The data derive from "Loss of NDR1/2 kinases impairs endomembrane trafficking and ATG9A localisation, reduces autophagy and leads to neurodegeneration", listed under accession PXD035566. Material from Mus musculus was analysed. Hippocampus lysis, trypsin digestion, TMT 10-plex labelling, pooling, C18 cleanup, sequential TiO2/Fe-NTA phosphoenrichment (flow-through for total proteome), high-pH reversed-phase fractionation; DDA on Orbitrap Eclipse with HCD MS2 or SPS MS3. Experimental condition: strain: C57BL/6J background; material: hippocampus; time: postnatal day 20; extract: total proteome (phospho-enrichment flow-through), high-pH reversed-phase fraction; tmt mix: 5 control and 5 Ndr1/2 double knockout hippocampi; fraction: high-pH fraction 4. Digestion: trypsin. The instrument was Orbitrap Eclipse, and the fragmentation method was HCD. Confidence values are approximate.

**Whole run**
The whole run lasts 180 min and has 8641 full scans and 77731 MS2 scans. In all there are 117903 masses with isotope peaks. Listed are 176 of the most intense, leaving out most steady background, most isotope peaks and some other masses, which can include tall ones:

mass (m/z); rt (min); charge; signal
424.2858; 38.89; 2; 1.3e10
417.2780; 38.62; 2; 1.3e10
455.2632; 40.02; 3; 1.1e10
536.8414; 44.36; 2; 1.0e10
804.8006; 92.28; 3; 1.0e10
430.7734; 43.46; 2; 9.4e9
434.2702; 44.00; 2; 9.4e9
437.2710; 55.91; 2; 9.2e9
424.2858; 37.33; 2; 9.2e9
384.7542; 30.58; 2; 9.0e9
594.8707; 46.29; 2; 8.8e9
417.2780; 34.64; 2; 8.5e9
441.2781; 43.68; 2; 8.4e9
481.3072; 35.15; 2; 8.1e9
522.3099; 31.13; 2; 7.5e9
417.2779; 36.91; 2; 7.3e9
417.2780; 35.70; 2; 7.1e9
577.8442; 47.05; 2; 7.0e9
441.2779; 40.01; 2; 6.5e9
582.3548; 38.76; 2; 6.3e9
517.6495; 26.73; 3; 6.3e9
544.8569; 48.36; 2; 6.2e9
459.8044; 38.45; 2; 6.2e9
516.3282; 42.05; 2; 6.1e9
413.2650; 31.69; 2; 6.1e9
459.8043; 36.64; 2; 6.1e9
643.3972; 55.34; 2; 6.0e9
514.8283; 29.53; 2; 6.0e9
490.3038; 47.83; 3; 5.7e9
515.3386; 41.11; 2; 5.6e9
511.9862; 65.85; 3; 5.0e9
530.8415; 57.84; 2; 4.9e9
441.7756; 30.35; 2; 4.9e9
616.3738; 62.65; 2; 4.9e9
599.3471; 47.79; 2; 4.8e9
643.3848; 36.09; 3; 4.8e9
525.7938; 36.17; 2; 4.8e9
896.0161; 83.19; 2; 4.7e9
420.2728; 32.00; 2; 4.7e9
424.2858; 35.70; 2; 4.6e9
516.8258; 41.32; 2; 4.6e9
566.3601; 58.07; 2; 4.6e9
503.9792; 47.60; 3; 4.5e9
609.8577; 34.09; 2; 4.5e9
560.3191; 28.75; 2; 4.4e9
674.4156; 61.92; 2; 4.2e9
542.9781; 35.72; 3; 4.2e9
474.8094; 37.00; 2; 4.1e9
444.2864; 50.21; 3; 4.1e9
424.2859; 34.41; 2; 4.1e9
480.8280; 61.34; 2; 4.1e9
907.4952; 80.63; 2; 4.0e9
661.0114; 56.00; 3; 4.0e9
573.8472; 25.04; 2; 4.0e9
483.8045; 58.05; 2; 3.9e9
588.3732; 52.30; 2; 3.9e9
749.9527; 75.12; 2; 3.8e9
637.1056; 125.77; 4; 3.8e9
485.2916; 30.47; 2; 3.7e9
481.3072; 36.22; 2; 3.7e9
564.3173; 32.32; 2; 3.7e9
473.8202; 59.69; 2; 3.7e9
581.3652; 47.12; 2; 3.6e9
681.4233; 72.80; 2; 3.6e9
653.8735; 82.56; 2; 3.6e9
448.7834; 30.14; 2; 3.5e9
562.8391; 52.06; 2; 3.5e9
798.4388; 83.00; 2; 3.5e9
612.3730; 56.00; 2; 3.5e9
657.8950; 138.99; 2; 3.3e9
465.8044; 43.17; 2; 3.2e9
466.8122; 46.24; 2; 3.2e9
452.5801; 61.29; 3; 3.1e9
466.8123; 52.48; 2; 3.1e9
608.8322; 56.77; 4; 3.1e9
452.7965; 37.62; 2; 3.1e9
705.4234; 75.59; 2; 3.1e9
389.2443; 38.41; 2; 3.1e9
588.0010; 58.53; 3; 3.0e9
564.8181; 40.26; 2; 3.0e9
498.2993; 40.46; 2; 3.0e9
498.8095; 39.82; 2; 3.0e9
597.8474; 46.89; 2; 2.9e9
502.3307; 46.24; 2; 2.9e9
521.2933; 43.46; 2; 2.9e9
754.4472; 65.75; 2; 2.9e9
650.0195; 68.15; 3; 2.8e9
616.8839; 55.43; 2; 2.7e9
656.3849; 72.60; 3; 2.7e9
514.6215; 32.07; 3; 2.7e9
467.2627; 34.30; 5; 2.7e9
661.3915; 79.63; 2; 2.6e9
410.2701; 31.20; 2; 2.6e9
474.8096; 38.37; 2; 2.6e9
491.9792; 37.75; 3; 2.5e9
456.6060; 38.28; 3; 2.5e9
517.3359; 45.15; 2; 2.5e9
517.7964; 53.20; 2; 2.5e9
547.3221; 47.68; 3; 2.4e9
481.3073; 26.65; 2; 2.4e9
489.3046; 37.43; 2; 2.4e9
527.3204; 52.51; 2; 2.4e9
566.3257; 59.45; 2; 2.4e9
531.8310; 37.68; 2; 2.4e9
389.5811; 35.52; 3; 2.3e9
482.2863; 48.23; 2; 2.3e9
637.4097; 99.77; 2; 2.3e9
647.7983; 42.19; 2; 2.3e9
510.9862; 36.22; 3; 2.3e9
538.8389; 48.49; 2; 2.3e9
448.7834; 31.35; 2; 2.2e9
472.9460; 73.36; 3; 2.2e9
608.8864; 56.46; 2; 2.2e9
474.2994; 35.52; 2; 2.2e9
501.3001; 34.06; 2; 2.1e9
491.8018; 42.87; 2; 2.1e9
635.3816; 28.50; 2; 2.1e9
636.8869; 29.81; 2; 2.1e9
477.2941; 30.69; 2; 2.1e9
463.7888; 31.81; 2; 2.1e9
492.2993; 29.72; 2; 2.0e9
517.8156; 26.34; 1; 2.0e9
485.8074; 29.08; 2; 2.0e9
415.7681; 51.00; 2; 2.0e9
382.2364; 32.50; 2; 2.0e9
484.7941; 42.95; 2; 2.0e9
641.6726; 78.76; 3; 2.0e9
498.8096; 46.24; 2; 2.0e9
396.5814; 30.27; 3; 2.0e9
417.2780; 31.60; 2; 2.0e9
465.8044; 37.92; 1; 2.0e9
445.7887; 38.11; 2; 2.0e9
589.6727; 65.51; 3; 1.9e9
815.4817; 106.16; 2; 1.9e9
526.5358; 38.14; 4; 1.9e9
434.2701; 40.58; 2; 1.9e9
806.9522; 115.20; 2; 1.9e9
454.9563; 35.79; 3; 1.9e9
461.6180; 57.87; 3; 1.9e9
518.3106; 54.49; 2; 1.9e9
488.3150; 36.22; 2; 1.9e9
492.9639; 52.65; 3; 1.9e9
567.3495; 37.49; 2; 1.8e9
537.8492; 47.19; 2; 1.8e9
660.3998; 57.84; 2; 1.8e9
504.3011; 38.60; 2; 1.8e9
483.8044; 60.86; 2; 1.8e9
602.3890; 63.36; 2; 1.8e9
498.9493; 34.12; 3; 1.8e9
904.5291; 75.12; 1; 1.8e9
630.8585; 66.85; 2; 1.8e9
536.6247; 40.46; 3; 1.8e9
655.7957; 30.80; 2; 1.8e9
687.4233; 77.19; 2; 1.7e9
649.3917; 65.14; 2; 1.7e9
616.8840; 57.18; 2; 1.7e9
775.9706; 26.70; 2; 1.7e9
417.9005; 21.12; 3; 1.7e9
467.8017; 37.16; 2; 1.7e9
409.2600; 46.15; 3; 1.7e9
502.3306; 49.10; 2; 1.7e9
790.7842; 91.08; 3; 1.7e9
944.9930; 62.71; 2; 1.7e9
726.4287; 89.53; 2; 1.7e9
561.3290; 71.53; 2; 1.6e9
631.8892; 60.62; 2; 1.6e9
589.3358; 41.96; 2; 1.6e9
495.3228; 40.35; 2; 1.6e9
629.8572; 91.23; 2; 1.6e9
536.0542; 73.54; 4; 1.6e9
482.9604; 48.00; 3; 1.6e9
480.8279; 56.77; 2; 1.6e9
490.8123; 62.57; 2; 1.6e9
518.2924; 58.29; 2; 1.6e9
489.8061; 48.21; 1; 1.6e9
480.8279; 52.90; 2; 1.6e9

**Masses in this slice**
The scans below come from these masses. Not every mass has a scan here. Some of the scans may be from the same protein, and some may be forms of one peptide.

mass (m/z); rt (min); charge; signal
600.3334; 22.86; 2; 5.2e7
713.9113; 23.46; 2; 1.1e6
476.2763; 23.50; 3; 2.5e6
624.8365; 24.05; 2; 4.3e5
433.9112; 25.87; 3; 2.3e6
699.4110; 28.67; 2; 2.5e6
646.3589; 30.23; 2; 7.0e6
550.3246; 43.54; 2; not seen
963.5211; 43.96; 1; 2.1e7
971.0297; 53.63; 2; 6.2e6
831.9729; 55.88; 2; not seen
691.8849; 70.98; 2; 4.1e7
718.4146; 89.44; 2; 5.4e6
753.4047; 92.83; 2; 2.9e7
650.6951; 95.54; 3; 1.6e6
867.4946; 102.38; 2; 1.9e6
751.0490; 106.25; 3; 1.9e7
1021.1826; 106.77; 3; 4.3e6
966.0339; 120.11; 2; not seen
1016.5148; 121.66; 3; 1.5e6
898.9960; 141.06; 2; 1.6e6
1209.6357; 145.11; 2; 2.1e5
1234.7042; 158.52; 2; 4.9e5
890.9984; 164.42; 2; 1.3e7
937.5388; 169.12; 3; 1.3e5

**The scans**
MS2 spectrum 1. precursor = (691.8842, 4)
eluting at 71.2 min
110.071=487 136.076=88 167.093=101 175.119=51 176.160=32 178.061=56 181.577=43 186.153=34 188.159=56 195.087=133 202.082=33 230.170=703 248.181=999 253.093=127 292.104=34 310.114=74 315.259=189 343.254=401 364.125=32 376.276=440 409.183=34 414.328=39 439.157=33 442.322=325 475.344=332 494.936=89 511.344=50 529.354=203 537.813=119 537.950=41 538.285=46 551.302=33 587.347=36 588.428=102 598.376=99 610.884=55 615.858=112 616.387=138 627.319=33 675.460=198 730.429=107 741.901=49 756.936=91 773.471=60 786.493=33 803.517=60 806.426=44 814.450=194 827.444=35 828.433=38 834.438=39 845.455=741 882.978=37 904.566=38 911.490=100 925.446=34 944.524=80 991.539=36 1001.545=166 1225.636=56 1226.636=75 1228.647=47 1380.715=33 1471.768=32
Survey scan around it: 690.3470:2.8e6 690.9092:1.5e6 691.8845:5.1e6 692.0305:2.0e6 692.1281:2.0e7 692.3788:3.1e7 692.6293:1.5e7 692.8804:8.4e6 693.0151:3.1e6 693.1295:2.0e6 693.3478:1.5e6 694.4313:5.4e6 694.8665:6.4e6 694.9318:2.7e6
Fragment annotation: none made
Peptide call: unknown

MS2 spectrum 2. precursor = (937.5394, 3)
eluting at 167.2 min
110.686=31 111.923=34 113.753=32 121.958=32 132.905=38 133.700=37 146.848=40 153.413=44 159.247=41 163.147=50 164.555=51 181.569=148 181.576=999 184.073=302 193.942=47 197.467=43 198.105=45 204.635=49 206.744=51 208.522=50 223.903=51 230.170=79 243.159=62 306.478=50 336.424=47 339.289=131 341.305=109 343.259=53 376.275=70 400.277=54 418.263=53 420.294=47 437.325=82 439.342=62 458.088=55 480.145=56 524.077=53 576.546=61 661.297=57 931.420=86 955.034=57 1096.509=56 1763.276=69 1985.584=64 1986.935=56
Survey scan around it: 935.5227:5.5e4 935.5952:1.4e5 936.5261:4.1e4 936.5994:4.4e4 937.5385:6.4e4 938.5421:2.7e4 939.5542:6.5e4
Fragment annotation: none made
Peptide call: unknown

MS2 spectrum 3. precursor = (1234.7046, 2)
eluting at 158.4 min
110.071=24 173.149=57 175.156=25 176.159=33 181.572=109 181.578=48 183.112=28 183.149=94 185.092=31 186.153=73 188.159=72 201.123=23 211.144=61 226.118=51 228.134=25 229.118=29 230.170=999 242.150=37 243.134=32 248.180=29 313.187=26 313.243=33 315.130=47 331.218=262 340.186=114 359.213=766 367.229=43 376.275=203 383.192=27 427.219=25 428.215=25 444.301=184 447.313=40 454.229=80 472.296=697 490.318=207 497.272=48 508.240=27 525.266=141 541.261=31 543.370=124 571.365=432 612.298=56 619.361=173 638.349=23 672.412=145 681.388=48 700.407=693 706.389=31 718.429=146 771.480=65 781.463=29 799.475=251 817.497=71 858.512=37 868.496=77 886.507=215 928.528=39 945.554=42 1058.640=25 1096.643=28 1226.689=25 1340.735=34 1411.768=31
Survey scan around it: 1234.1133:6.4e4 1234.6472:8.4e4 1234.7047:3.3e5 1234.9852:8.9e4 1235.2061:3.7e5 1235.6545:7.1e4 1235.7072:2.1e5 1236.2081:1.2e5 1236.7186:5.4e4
Fragment annotation: 183.15 -> int(PL-28); 185.09 -> int(SP); 201.12 -> int(VE-28); 211.14 -> int(PL); 228.13 -> int(QV); 229.12 -> int(VE); 230.17 -> tag ion; 242.15 -> int(IQ); 243.13 -> int(LE); 313.19 -> int(AIQ); 315.13 -> int(ENA); 331.22 -> a1; 340.19 -> int(PLE); 359.21 -> b1; 376.28 -> y1; 427.22 -> int(SPLE); 428.22 -> int(LENA); 444.30 -> a2; 454.23 -> int(PLEN); 472.30 -> b2; 490.32 -> y2; 525.27 -> int(PLENA); 543.37 -> a3; 571.37 -> b3; 619.36 -> y3; 638.35 -> int(PLENAI); 672.41 -> a4; 700.41 -> b4; 718.43 -> y4; 771.48 -> a5; 781.46 -> b5-18; 799.48 -> b5; 817.50 -> y5; 858.51 -> a6; 868.50 -> b6-18; 886.51 -> b6; 928.53 -> y6-17; 945.55 -> y6; 1058.64 -> y7; 1096.64 -> b8; 1226.69 -> y9-17
Peptide call: (tmt)-ELVEVSPLENAIQVVENK(tmt)
Probability: 99%
Runners-up: none found
Protein: Dedicator of cytokinesis protein 3 (Dock3, Q8CIQ7)

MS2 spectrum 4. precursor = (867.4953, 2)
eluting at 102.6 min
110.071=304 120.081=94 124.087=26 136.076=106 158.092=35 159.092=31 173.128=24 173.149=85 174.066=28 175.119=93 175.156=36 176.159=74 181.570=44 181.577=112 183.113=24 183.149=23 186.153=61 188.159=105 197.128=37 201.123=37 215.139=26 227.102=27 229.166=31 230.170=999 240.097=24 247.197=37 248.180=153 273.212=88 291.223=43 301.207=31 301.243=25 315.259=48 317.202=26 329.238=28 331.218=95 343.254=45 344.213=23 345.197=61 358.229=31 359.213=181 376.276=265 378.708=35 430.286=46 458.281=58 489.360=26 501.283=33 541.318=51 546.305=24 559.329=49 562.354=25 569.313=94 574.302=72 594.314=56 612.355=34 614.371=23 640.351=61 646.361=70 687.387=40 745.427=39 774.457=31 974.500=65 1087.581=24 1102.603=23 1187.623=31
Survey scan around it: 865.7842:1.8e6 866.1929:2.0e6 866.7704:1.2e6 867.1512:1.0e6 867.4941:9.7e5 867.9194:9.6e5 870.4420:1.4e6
Fragment annotation: 159.09 -> imm. W; 230.17 -> tag ion; 331.22 -> a1; 359.21 -> b1; 376.28 -> y1; 430.29 -> a2; 458.28 -> b2; 541.32 -> b3-18; 559.33 -> b3; 562.35 -> y2; 646.36 -> b4; 745.43 -> b5
Peptide call: (tmt)-EVTSVVEQAWK(tmt)
Probability: 99%
Runners-up: none found
Protein: Sacsin (Sacs, Q9JLC8)
Likely also present: (tmt)-ESQISAEIELLPTNDK(tmt)K(tmt) [z=3] - 574.30 -> b3; 687.39 -> b4; 974.50 -> b7; 1087.58 -> b8

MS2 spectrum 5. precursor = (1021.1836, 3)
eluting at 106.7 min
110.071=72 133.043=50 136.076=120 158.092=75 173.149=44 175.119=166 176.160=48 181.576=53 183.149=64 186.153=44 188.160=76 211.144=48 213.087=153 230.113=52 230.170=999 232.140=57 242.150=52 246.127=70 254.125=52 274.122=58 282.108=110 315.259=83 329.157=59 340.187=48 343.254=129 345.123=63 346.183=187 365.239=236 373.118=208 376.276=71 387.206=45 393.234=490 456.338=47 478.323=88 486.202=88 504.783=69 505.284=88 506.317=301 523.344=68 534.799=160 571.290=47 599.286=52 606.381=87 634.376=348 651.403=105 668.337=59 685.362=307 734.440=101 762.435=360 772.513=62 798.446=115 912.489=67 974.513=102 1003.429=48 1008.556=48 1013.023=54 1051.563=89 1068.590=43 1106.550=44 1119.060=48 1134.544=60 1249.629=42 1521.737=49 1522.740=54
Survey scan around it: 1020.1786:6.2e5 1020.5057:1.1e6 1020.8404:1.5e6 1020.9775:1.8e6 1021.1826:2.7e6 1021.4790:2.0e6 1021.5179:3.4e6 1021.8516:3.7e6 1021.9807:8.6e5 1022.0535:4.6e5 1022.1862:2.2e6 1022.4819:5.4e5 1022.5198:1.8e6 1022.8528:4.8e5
Fragment annotation: 133.04 -> imm. C(cam); 136.08 -> imm. Y; 158.09 -> y1-17; 175.12 -> y1; 183.15 -> int(LP-28); 211.14 -> int(LP); 213.09 -> int(PD); 230.17 -> tag ion; 232.14 -> y2; 242.15 -> int(LQ); 246.13 -> int(C(cam)L-28); 274.12 -> int(C(cam)L); 329.16 -> y3-17; 340.19 -> int(PLE); 346.18 -> y3; 365.24 -> a1; 373.12 -> int(PDC(cam)); 387.21 -> int(C(cam)LL); 393.23 -> b1; 478.32 -> a2; 486.20 -> int(PDC(cam)L); 506.32 -> b2; 534.80 -> y9^2; 599.29 -> int(PDC(cam)LL); 606.38 -> a3; 634.38 -> b3; 668.34 -> y6-17; 685.36 -> y6; 734.44 -> a4; 762.44 -> b4; 798.45 -> y7; 974.51 -> b6; 1051.56 -> y9-17; 1068.59 -> y9; 1106.55 -> a7; 1134.54 -> b7
Peptide call: (tmt)-YLQQPDC(cam)LLVGTNM(ox)DNRLPLENGR
Probability: 99%
Runners-up: none found
Protein: Glycerol-3-phosphate phosphatase (Pgp, Q8CHP8)

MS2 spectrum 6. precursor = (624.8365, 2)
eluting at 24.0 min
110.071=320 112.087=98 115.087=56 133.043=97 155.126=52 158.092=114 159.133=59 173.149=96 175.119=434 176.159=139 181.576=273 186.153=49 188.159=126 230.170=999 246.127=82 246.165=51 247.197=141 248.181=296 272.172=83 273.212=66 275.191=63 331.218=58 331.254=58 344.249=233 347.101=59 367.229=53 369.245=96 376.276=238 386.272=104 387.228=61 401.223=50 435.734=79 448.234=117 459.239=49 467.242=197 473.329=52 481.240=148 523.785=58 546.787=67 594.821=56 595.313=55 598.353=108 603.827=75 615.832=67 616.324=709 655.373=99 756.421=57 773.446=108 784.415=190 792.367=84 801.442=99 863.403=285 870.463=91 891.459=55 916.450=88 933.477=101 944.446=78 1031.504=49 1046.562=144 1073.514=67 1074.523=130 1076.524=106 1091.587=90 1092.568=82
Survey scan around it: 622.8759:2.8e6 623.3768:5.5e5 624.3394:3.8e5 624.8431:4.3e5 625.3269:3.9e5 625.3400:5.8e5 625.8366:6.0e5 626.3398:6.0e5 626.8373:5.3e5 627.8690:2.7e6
Fragment annotation: 112.09 -> imm. R-17; 133.04 -> imm. C(cam); 158.09 -> y1-17; 175.12 -> y1; 230.17 -> tag ion; 347.10 -> int(GEC(cam)); 386.27 -> b1; 401.22 -> b6^2; 448.23 -> y3; 481.24 -> b7^2; 598.35 -> b4-17; 615.83 -> precursor-18^2; 616.32 -> precursor-17^2; 655.37 -> b5-17; 773.45 -> a6; 784.42 -> b6-17; 792.37 -> y7; 801.44 -> b6; 863.40 -> y8; 944.45 -> b7-17
Peptide call: (tmt)-RASAGEC(cam)LR
Probability: 99%
Runners-up: none found
Protein: SRSF protein kinase 2 (Srpk2, O54781)

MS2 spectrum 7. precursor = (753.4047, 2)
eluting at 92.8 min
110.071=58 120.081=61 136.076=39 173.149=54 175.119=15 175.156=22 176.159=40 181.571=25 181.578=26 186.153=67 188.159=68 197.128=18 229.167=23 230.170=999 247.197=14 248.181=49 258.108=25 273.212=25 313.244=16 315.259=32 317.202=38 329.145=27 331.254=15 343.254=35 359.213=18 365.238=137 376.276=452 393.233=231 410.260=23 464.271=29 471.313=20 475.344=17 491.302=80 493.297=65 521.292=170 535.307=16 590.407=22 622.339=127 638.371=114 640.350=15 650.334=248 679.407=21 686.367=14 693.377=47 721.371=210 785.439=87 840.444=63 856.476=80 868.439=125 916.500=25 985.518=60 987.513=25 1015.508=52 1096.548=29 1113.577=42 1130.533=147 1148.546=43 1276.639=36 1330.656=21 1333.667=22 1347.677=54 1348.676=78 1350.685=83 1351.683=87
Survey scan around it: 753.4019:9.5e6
Fragment annotation: 120.08 -> imm. F; 136.08 -> imm. Y; 230.17 -> tag ion; 258.11 -> int(QE); 329.15 -> int(QEA); 365.24 -> a1; 376.28 -> y1; 393.23 -> b1; 491.30 -> y2; 493.30 -> a2; 521.29 -> b2; 622.34 -> a3; 638.37 -> y3; 650.33 -> b3; 693.38 -> a4; 721.37 -> b4; 785.44 -> y4; 840.44 -> a5; 856.48 -> y5; 868.44 -> b5; 985.52 -> y6; 987.51 -> a6; 1015.51 -> b6; 1096.55 -> y7-17; 1113.58 -> y7; 1130.53 -> b7
Peptide call: (tmt)-YQEAFFDK(tmt)
Probability: 99%
Runners-up: none found
Protein: Dedicator of cytokinesis protein 3 (Dock3, Q8CIQ7)

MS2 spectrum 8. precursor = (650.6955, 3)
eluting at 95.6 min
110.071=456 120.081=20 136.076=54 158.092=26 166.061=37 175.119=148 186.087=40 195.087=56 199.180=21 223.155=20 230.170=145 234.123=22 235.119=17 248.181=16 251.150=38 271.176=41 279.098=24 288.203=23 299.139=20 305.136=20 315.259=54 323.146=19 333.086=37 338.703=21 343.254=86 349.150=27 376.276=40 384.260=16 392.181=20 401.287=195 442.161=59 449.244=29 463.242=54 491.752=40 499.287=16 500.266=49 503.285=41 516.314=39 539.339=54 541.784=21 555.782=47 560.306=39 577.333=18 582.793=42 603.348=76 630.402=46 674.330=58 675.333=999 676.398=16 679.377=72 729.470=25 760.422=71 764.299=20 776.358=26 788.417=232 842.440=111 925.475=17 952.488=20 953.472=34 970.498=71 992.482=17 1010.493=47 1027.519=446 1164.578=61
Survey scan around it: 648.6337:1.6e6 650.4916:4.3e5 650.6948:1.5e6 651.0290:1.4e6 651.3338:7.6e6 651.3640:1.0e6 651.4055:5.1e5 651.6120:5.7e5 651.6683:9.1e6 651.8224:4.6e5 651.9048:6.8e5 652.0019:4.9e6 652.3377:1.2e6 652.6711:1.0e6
Fragment annotation: 110.07 -> imm. H; 120.08 -> imm. F; 136.08 -> imm. Y; 230.17 -> tag ion; 338.70 -> y3^2; 376.28 -> y1; 539.34 -> y2; 630.40 -> b4; 676.40 -> y3; 729.47 -> b5
Peptide call: (tmt)-SSILVFDDAPHYK(tmt)
Probability: 90%
Runners-up: none found
Protein: Sacsin (Sacs, Q9JLC8)
Likely also present: (tmt)-IC(cam)GDIHGQYYDLLR [z=3] - 175.12 -> y1; 288.20 -> y2; 401.29 -> y3; 503.29 -> b2; 516.31 -> y4; 560.31 -> b3; 675.33 -> b4; 679.38 -> y5; 788.42 -> b5; 842.44 -> y6; 925.48 -> b6; 970.50 -> y7; 1027.52 -> y8; 1164.58 -> y9

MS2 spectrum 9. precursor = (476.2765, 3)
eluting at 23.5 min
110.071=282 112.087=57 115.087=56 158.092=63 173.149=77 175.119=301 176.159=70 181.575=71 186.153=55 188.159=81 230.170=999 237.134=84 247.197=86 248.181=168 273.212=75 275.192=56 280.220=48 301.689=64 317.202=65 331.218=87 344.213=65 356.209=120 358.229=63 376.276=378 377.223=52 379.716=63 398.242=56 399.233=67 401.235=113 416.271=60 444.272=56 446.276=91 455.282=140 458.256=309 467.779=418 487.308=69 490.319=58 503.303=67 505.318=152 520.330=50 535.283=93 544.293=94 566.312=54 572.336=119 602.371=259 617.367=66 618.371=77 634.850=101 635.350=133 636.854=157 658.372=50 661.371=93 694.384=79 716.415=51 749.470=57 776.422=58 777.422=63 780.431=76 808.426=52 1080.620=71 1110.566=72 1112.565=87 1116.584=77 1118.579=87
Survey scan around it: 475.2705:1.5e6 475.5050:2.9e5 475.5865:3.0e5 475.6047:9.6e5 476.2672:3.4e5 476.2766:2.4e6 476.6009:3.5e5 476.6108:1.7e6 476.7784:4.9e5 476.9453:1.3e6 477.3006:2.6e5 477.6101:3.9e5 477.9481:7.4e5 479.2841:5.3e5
Fragment annotation: 112.09 -> imm. R-17; 230.17 -> tag ion; 301.69 -> y3^2; 344.21 -> b1; 356.21 -> b5^2; 376.28 -> y1; 401.24 -> b2; 458.26 -> b3; 487.31 -> y2-18; 505.32 -> y2; 602.37 -> y3; 694.38 -> b5-17; 716.42 -> y4; 808.43 -> b6-17
Peptide call: (tmt)-NGGPRNPEK(tmt)
Probability: 99%
Runners-up: none found
Protein: Dedicator of cytokinesis protein 3 (Dock3, Q8CIQ7)

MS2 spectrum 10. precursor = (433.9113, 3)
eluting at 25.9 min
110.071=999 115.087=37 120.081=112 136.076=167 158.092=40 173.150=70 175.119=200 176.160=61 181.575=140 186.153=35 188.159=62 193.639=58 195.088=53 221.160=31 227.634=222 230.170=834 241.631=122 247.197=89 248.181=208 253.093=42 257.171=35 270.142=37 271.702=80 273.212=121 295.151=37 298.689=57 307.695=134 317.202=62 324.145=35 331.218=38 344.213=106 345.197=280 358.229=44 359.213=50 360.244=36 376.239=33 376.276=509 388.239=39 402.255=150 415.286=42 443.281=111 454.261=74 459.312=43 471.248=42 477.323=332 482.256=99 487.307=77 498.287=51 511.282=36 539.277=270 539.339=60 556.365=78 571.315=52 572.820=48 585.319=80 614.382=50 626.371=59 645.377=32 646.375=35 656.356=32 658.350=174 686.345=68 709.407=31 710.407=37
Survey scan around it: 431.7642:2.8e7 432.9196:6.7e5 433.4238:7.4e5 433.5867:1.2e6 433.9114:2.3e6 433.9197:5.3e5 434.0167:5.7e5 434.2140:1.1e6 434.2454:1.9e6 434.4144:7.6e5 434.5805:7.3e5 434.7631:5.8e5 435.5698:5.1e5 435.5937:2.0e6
Fragment annotation: 110.07 -> imm. H; 120.08 -> imm. F; 195.09 -> int(HG); 230.17 -> tag ion; 241.63 -> b2^2; 270.14 -> b3^2; 298.69 -> y3-18^2; 307.70 -> y3^2; 317.20 -> a1; 345.20 -> b1; 376.28 -> y1; 454.26 -> a2; 459.31 -> y2-18; 477.32 -> y2; 482.26 -> b2; 511.28 -> a3; 539.28 -> b3; 614.38 -> y3; 658.35 -> a4; 686.35 -> b4
Peptide call: (tmt)-DHGFHTK(tmt)
Probability: 99%
Runners-up: none found
Protein: Sacsin (Sacs, Q9JLC8)

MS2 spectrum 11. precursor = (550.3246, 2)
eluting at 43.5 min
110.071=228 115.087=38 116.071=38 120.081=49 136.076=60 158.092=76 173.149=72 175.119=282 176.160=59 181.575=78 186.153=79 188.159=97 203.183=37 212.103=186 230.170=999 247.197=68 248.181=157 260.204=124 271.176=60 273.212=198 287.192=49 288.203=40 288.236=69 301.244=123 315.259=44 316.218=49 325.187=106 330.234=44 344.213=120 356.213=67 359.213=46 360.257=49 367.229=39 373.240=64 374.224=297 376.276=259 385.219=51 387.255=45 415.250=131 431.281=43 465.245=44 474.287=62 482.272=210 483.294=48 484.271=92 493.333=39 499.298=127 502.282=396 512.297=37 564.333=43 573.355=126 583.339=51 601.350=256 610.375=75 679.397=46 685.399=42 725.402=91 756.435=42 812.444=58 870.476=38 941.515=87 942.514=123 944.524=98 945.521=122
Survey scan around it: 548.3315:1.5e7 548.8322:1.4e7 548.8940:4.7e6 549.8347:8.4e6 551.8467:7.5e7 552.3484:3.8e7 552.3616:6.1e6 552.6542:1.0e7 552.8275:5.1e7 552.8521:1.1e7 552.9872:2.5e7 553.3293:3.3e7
Fragment annotation: 158.09 -> y1-17; 175.12 -> y1; 230.17 -> tag ion; 271.18 -> y2-17; 288.20 -> y2; 316.22 -> a1; 325.19 -> int(PNL); 344.21 -> b1; 385.22 -> y3-17; 387.26 -> a2; 415.25 -> b2; 474.29 -> a3; 482.27 -> y4-17; 484.27 -> b3-18; 499.30 -> y4; 502.28 -> b3; 573.36 -> a4; 583.34 -> b4-18; 601.35 -> b4; 685.40 -> y6; 756.44 -> y7; 812.44 -> b6
Peptide call: (tmt)-NASVPNLR
Probability: 99%
Runners-up: none found
Protein: Mitochondrial fission regulator 1-like (Mtfr1l, Q9CWE0)

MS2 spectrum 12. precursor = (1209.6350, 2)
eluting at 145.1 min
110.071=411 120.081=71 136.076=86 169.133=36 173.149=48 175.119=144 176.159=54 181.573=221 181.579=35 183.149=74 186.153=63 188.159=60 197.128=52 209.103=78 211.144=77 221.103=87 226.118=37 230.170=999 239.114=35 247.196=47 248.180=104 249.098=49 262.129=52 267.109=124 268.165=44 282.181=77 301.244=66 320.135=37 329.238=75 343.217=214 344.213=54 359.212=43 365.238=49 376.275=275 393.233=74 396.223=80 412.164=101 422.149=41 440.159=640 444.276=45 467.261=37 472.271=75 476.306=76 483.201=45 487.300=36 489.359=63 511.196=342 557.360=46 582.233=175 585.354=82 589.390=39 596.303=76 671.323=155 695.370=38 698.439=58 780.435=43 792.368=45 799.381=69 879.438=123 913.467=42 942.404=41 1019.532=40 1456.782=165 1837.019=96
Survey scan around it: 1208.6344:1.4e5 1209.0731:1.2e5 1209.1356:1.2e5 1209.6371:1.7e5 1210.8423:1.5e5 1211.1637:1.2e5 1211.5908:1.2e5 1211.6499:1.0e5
Fragment annotation: 110.07 -> imm. H; 120.08 -> imm. F; 175.12 -> y1; 268.17 -> int(AVP); 282.18 -> int(APL); 396.22 -> int(PLGQ); 412.16 -> a3; 422.15 -> b3-18; 440.16 -> b3; 467.26 -> int(PLGQA); 483.20 -> a4; 487.30 -> y4; 511.20 -> b4; 582.23 -> b5; 596.30 -> int(PLGQAE); 792.37 -> b7; 1456.78 -> y13; 1837.02 -> y17
Peptide call: (ac)-MEHAAPLAVPLGQAEVFQALQR
Probability: 90%
Runners-up: none found
Protein: THO complex subunit 6 homolog (Thoc6, Q5U4D9)

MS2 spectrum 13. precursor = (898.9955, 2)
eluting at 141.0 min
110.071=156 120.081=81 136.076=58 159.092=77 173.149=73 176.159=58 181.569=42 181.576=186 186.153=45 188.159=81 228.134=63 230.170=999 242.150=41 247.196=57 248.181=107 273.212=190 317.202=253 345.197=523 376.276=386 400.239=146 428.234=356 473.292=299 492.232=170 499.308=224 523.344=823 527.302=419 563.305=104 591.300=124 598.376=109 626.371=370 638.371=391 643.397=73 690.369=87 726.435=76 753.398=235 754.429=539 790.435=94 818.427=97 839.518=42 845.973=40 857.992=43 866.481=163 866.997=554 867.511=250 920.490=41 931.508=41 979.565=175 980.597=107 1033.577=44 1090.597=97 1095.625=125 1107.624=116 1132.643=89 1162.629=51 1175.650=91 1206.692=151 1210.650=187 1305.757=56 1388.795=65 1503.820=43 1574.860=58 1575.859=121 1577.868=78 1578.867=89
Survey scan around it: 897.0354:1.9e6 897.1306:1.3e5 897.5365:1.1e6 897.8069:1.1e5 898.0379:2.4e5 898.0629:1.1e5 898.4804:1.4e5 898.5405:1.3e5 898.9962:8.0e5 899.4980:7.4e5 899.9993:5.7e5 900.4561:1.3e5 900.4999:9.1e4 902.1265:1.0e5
Fragment annotation: 120.08 -> imm. F; 230.17 -> tag ion; 317.20 -> a1; 345.20 -> b1; 376.28 -> y1; 428.23 -> b2-64; 492.23 -> b2; 523.34 -> y2; 527.30 -> b3-64; 563.31 -> a3; 591.30 -> b3; 626.37 -> b4-64; 638.37 -> y3; 690.37 -> b4; 753.40 -> y4; 754.43 -> b5-64; 790.44 -> a5; 818.43 -> b5; 866.48 -> y5; 867.00 -> precursor-64^2; 867.51 -> b6-64; 931.51 -> b6; 979.57 -> y6; 980.60 -> b7-64; 1090.60 -> y7-17; 1095.63 -> b8-64; 1107.62 -> y7; 1206.69 -> y8; 1210.65 -> b9-64; 1305.76 -> y9; 1388.80 -> y10-64
Peptide call: (tmt)-DM(ox)VVQLIDDFK(tmt)
Probability: 99%
Runners-up: none found
Protein: SRSF protein kinase 2 (Srpk2, O54781)

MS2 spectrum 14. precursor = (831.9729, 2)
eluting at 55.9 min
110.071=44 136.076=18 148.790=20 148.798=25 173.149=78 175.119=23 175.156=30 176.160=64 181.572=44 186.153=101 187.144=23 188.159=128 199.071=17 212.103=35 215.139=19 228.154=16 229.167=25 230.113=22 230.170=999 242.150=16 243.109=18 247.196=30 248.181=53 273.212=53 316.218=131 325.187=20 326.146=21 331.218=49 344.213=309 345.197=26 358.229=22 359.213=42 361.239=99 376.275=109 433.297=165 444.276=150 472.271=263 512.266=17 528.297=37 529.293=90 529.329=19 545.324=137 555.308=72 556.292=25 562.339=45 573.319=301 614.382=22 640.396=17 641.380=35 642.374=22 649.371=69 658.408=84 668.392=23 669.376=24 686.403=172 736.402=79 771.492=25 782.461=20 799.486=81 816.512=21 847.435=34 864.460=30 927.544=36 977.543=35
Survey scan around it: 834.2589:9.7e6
Fragment annotation: 187.14 -> int(TL-28); 212.10 -> int(QT-18); 215.14 -> int(TL); 230.11 -> int(QT); 230.17 -> tag ion; 242.15 -> int(LQ); 316.22 -> a1; 344.21 -> b1; 376.28 -> y1; 433.30 -> y2; 444.28 -> a2; 472.27 -> b2; 545.32 -> a3; 555.31 -> b3-18; 556.29 -> b3-17; 562.34 -> y3; 573.32 -> b3; 649.37 -> y4; 658.41 -> a4; 668.39 -> b4-18; 669.38 -> b4-17; 686.40 -> b4; 736.40 -> y5; 771.49 -> a5; 782.46 -> b5-17; 799.49 -> b5; 847.44 -> y6-17; 864.46 -> y6; 927.54 -> b6; 977.54 -> y7
Peptide call: (tmt)-NQTLLQSSEGK(tmt)
Probability: 99%
Runners-up: none found
Protein: Sacsin (Sacs, Q9JLC8)

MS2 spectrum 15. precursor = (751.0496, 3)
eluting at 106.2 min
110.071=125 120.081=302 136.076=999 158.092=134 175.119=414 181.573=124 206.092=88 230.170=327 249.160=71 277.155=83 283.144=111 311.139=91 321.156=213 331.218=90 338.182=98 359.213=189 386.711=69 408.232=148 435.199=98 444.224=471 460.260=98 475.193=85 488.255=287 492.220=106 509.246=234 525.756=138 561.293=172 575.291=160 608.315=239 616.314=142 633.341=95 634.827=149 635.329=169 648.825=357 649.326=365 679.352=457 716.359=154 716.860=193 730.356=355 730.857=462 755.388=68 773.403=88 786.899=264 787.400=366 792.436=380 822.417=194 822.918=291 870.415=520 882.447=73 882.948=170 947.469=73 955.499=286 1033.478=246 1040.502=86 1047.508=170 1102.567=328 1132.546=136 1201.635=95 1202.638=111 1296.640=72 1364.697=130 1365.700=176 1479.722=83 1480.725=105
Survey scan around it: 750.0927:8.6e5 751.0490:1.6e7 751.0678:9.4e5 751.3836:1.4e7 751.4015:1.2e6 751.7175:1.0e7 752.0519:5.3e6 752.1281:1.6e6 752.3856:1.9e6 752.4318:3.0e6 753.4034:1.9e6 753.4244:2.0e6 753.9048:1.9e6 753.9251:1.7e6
Fragment annotation: 120.08 -> imm. F; 136.08 -> imm. Y; 158.09 -> y1-17; 175.12 -> y1; 230.17 -> tag ion; 249.16 -> int(YL-28); 277.16 -> int(YL); 283.14 -> int(FY-28); 311.14 -> int(FY); 321.16 -> y2-17; 331.22 -> a1; 338.18 -> y2; 359.21 -> b1; 386.71 -> b4^2; 435.20 -> y3-17; 444.22 -> b5^2; 460.26 -> a2; 488.26 -> b2; 492.22 -> y4-17; 509.25 -> y4; 525.76 -> b6^2; 575.29 -> b7^2; 608.32 -> y5; 616.31 -> b3; 648.83 -> b8^2; 649.33 -> b8^2 13C; 679.35 -> y6; 730.36 -> b9^2; 730.86 -> b9^2 13C; 755.39 -> b4-17; 786.90 -> b10^2; 787.40 -> b10^2 13C; 792.44 -> y7; 822.42 -> b11^2; 822.92 -> b11^2 13C; 870.42 -> b5-17; 882.45 -> y14^2; 955.50 -> y8; 1033.48 -> b6-17; 1102.57 -> y9; 1132.55 -> b7-17; 1201.64 -> y10; 1202.64 -> y10 13C; 1296.64 -> b8; 1364.70 -> y11; 1365.70 -> y11 13C; 1479.72 -> y12; 1480.73 -> y12 13C
Peptide call: (tmt)-EEQRDYVFYLAVGNYR
Probability: 99%
Runners-up: none found
Protein: Mitochondrial fission 1 protein (Fis1, Q9CQ92)

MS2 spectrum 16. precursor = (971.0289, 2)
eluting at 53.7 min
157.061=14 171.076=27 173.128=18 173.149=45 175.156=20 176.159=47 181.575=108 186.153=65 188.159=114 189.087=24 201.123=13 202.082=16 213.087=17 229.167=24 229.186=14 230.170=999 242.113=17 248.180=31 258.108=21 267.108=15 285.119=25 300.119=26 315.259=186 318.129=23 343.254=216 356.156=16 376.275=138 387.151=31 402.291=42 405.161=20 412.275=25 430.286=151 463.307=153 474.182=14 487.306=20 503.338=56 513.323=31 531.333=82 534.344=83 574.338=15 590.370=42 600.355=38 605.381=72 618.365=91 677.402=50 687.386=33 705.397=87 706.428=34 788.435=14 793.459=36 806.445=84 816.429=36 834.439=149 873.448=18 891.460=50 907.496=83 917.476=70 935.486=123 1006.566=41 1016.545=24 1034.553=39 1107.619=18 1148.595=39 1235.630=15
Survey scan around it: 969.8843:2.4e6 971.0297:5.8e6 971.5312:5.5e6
Fragment annotation: 171.08 -> int(ST-18); 173.13 -> int(TV-28); 189.09 -> int(ST); 201.12 -> int(TV); 202.08 -> int(NS); 230.17 -> tag ion; 300.12 -> int(SET-18); 315.26 -> a1; 318.13 -> int(SET); 343.25 -> b1; 376.28 -> y1; 402.29 -> a2; 405.16 -> int(TSSE); 412.28 -> b2-18; 430.29 -> b2; 463.31 -> y2; 503.34 -> a3; 513.32 -> b3-18; 531.33 -> b3; 534.34 -> y3; 590.37 -> a4; 600.36 -> b4-18; 605.38 -> y4; 618.37 -> b4; 677.40 -> a5; 687.39 -> b5-18; 705.40 -> b5; 706.43 -> y5; 793.46 -> y6; 806.45 -> a6; 816.43 -> b6-18; 834.44 -> b6; 907.50 -> y7; 917.48 -> b7-18; 935.49 -> b7; 1006.57 -> y8; 1016.55 -> b8-18; 1034.55 -> b8; 1107.62 -> y9; 1148.60 -> b9; 1235.63 -> b10
Peptide call: (tmt)-LSTSSETVNSTAASK(tmt)
Probability: 99%
Runners-up: none found
Protein: Neuronal tyrosine-phosphorylated phosphoinositide-3-kinase adapter 2 (Nyap2, Q8BM65)

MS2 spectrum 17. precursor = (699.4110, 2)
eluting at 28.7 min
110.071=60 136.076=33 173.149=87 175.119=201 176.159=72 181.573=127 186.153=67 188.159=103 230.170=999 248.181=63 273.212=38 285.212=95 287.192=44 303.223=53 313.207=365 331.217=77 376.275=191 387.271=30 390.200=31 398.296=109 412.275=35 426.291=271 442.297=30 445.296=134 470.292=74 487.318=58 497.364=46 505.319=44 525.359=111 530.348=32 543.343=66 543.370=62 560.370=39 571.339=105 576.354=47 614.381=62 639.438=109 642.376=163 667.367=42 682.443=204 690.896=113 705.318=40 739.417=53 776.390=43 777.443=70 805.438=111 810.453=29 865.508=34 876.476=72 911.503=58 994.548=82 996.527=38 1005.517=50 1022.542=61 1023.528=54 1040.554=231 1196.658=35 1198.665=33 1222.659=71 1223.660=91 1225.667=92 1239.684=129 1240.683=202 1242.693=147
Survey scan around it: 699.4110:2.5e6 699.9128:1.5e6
Fragment annotation: 136.08 -> imm. Y; 230.17 -> tag ion; 303.22 -> a1; 331.22 -> b1; 376.28 -> y1; 470.29 -> b2-17; 487.32 -> b2; 505.32 -> y2; 560.37 -> a3; 571.34 -> b3-17; 576.35 -> y3; 642.38 -> b4-17; 690.90 -> precursor-17^2; 739.42 -> y4; 805.44 -> b5-17; 810.45 -> y5; 876.48 -> b6-17; 911.50 -> y6; 994.55 -> a7; 1005.52 -> b7-17; 1022.54 -> b7
Peptide call: (tmt)-TRTAYAEK(tmt)
Probability: 99%
Runners-up: none found
Protein: Glycerol-3-phosphate phosphatase (Pgp, Q8CHP8)

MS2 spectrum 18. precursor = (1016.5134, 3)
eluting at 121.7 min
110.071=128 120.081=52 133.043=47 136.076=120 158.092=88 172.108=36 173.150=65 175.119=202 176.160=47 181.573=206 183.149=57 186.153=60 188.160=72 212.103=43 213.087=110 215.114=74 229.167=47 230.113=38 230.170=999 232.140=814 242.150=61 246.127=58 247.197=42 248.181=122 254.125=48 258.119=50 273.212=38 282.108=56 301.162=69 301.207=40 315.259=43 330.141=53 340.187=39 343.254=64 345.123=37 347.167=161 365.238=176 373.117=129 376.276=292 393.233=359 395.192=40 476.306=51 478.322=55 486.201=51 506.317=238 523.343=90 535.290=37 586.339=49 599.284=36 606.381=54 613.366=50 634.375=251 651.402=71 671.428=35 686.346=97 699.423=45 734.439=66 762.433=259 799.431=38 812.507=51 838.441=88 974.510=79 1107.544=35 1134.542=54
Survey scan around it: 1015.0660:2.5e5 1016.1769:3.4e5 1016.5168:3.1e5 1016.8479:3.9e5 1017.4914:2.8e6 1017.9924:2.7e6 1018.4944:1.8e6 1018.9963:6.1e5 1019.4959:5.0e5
Fragment annotation: 133.04 -> imm. C(cam); 136.08 -> imm. Y; 158.09 -> y1-17; 175.12 -> y1; 213.09 -> int(PD); 215.11 -> y2-17; 230.17 -> tag ion; 232.14 -> y2; 242.15 -> int(LQ); 330.14 -> y3-17; 340.19 -> int(PLE); 347.17 -> y3; 365.24 -> a1; 373.12 -> int(PDC(cam)); 393.23 -> b1; 478.32 -> a2; 486.20 -> int(PDC(cam)L); 506.32 -> b2; 535.29 -> y9^2; 599.28 -> int(PDC(cam)LL); 606.38 -> a3; 634.38 -> b3; 686.35 -> y6; 734.44 -> a4; 762.43 -> b4; 799.43 -> y7; 974.51 -> b6; 1134.54 -> b7
Peptide call: (tmt)-YLQQPDC(cam)LLVGTNMDNRLPLEN(deam)GR at M+1
Probability: 75%
Runners-up: none found
Protein: Glycerol-3-phosphate phosphatase (Pgp, Q8CHP8), if the peptide is right

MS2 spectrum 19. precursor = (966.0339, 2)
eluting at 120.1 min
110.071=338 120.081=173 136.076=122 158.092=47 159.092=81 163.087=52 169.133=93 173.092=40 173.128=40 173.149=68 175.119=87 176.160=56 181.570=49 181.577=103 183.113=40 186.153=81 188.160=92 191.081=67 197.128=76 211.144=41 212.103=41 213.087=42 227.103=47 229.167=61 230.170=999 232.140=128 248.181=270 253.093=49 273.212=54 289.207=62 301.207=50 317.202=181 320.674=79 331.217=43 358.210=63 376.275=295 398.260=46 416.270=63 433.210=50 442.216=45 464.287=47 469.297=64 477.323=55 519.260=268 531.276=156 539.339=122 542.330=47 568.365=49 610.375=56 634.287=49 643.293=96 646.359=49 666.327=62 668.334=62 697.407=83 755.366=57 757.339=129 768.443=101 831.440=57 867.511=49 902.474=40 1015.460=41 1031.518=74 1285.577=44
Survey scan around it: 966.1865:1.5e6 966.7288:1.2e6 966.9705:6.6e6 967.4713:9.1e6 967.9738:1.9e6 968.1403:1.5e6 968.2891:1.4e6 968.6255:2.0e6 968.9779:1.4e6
Fragment annotation: 120.08 -> imm. F; 136.08 -> imm. Y; 230.17 -> tag ion; 289.21 -> a1; 317.20 -> b1; 358.21 -> int(FPL); 376.28 -> y1; 519.26 -> b3; 539.34 -> y2; 666.33 -> b4; 697.41 -> y10-18^2
Peptide call: (tmt)-SSDFPLSVDTIYK(tmt) at M+1
Probability: 70%
Runners-up: none found
Protein: Sacsin (Sacs, Q9JLC8), if the peptide is right

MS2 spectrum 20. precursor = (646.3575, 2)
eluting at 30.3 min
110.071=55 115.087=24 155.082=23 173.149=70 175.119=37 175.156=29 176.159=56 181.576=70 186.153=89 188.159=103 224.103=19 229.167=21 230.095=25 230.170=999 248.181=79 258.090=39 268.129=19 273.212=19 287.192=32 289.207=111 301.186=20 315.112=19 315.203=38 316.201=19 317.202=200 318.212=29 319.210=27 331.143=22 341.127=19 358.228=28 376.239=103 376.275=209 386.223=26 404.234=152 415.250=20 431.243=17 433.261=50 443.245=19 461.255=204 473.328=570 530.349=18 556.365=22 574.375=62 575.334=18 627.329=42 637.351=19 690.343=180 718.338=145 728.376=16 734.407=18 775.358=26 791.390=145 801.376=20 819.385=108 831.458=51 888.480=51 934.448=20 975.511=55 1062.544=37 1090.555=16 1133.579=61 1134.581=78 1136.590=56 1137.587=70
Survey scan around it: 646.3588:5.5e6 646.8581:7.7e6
Fragment annotation: 155.08 -> int(GP); 230.10 -> int(PC(cam)-28); 230.17 -> tag ion; 258.09 -> int(PC(cam)); 289.21 -> a1; 315.11 -> int(GPC(cam)); 317.20 -> b1; 376.24 -> a2; 376.28 -> y1; 386.22 -> b2-18; 404.23 -> b2; 433.26 -> a3; 443.25 -> b3-18; 461.26 -> b3; 473.33 -> y2; 556.37 -> y3-18; 574.38 -> y3; 637.35 -> precursor-18^2; 690.34 -> a5; 718.34 -> b5; 734.41 -> y4; 791.39 -> a6; 801.38 -> b6-18; 819.39 -> b6; 831.46 -> y5; 888.48 -> y6; 975.51 -> y7
Peptide call: (tmt)-SSGPC(cam)TPK(tmt)
Probability: 99%
Runners-up: none found
Protein: Neuronal tyrosine-phosphorylated phosphoinositide-3-kinase adapter 2 (Nyap2, Q8BM65)

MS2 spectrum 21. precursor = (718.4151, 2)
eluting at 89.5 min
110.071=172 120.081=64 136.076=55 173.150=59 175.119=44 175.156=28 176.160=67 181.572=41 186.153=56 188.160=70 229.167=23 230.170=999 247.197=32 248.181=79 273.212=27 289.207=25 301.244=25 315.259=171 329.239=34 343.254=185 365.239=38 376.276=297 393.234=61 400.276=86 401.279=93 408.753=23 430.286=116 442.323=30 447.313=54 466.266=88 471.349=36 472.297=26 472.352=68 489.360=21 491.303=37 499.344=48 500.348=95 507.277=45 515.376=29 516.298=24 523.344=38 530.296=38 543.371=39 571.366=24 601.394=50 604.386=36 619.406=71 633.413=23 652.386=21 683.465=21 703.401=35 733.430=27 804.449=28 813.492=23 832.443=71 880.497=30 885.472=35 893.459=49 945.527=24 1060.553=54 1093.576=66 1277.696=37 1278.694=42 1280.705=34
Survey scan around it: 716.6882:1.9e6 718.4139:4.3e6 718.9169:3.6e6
Fragment annotation: 230.17 -> tag ion; 315.26 -> a1; 343.25 -> b1; 376.28 -> y1; 430.29 -> b2; 491.30 -> y2; 515.38 -> a3; 543.37 -> b3; 604.39 -> y3; 703.40 -> b4; 733.43 -> y4; 804.45 -> a5; 832.44 -> b5; 893.46 -> y5; 945.53 -> b6; 1060.55 -> b7; 1093.58 -> y7
Peptide call: (tmt)-ISIC(cam)EIDK(tmt)
Probability: 99%
Runners-up: none found
Protein: Sacsin (Sacs, Q9JLC8)

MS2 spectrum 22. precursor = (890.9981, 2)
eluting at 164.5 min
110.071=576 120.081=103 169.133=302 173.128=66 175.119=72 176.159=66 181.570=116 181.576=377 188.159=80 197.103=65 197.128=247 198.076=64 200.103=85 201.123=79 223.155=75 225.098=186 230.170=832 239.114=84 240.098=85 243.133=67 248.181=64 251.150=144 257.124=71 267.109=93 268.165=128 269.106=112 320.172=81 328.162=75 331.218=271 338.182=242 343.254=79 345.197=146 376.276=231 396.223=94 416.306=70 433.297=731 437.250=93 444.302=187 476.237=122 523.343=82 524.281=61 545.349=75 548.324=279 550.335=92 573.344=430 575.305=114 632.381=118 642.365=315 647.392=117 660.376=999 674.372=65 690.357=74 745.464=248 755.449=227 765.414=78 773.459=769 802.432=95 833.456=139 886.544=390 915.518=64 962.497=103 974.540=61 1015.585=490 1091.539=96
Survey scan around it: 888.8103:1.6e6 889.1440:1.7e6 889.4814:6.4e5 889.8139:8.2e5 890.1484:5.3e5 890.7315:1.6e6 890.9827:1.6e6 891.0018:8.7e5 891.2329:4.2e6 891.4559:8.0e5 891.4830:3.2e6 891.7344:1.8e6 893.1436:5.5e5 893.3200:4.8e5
Against scan 13, this peptide measures about 15.99 Da lighter. The peaks in common include scan 13's b1, y1 and y2. Moved by the same mass: scan 13's b2 to 476.24, b3 to 575.31, b4 to 674.37, b5 to 802.43, b6 to 915.52.
Fragment annotation: 120.08 -> imm. F; 230.17 -> tag ion; 345.20 -> b1; 376.28 -> y1; 476.24 -> b2; 523.34 -> y2; 575.31 -> b3; 674.37 -> b4; 802.43 -> b5; 915.52 -> b6
Peptide call: (tmt)-DMVVQLIDDFK(tmt)
Probability: 90%
Runners-up: none found
Protein: SRSF protein kinase 2 (Srpk2, O54781)

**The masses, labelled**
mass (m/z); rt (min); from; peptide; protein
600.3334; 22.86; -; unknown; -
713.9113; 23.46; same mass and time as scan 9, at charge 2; (tmt)-NGGPRNPEK(tmt); Dock3
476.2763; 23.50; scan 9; (tmt)-NGGPRNPEK(tmt); Dock3
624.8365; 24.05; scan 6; (tmt)-RASAGEC(cam)LR; Srpk2
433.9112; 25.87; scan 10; (tmt)-DHGFHTK(tmt); Sacs
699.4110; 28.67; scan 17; (tmt)-TRTAYAEK(tmt); Pgp
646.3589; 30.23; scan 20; (tmt)-SSGPC(cam)TPK(tmt); Nyap2
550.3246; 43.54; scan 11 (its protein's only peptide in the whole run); (tmt)-NASVPNLR; Mtfr1l (rests on one peptide)
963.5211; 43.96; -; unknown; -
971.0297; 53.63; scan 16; (tmt)-LSTSSETVNSTAASK(tmt); Nyap2
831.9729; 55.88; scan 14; (tmt)-NQTLLQSSEGK(tmt); Sacs
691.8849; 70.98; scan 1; unknown; -
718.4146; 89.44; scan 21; (tmt)-ISIC(cam)EIDK(tmt); Sacs
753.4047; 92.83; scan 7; (tmt)-YQEAFFDK(tmt); Dock3
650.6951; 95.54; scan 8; (tmt)-SSILVFDDAPHYK(tmt); Sacs
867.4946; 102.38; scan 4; (tmt)-EVTSVVEQAWK(tmt); Sacs
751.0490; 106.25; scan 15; (tmt)-EEQRDYVFYLAVGNYR; Fis1
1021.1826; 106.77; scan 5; (tmt)-YLQQPDC(cam)LLVGTNM(ox)DNRLPLENGR; Pgp
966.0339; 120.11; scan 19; (tmt)-SSDFPLSVDTIYK(tmt) at M+1 (uncertain); Sacs, if the peptide is right
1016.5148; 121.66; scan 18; (tmt)-YLQQPDC(cam)LLVGTNMDNRLPLEN(deam)GR at M+1 (uncertain); Pgp, if the peptide is right
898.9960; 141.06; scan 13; (tmt)-DM(ox)VVQLIDDFK(tmt); Srpk2
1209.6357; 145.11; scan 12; (ac)-MEHAAPLAVPLGQAEVFQALQR; Thoc6
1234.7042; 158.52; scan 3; (tmt)-ELVEVSPLENAIQVVENK(tmt); Dock3
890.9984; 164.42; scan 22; (tmt)-DMVVQLIDDFK(tmt); Srpk2
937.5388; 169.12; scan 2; unknown; -

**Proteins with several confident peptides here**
- Scans 3, 7 and 9: 3 peptides of Dedicator of cytokinesis protein 3 (Dock3, Q8CIQ7). These scans cover residues 259-267, 1497-1514 and 1556-1563 of its 2027 residues.
- Scans 4, 8, 10, 14 and 21: 5 peptides of Sacsin (Sacs, Q9JLC8). These scans cover residues 1140-1150, 2749-2756, 3921-3933, 3956-3962 and 4312-4322 of its 4582 residues. Scan 19 may belong here too.
- Scans 5 and 17: 2 peptides of Glycerol-3-phosphate phosphatase (Pgp, Q8CHP8). These scans cover residues 73-80 and 187-210 of its 321 residues. Scan 18 may belong here too.
- Scans 6, 13 and 22: 2 peptides of SRSF protein kinase 2 (Srpk2, O54781). These scans cover residues 141-151 and 667-675 of its 681 residues.
- Scans 16 and 20: 2 peptides of Neuronal tyrosine-phosphorylated phosphoinositide-3-kinase adapter 2 (Nyap2, Q8BM65). These scans cover residues 151-165 and 341-348 of its 682 residues.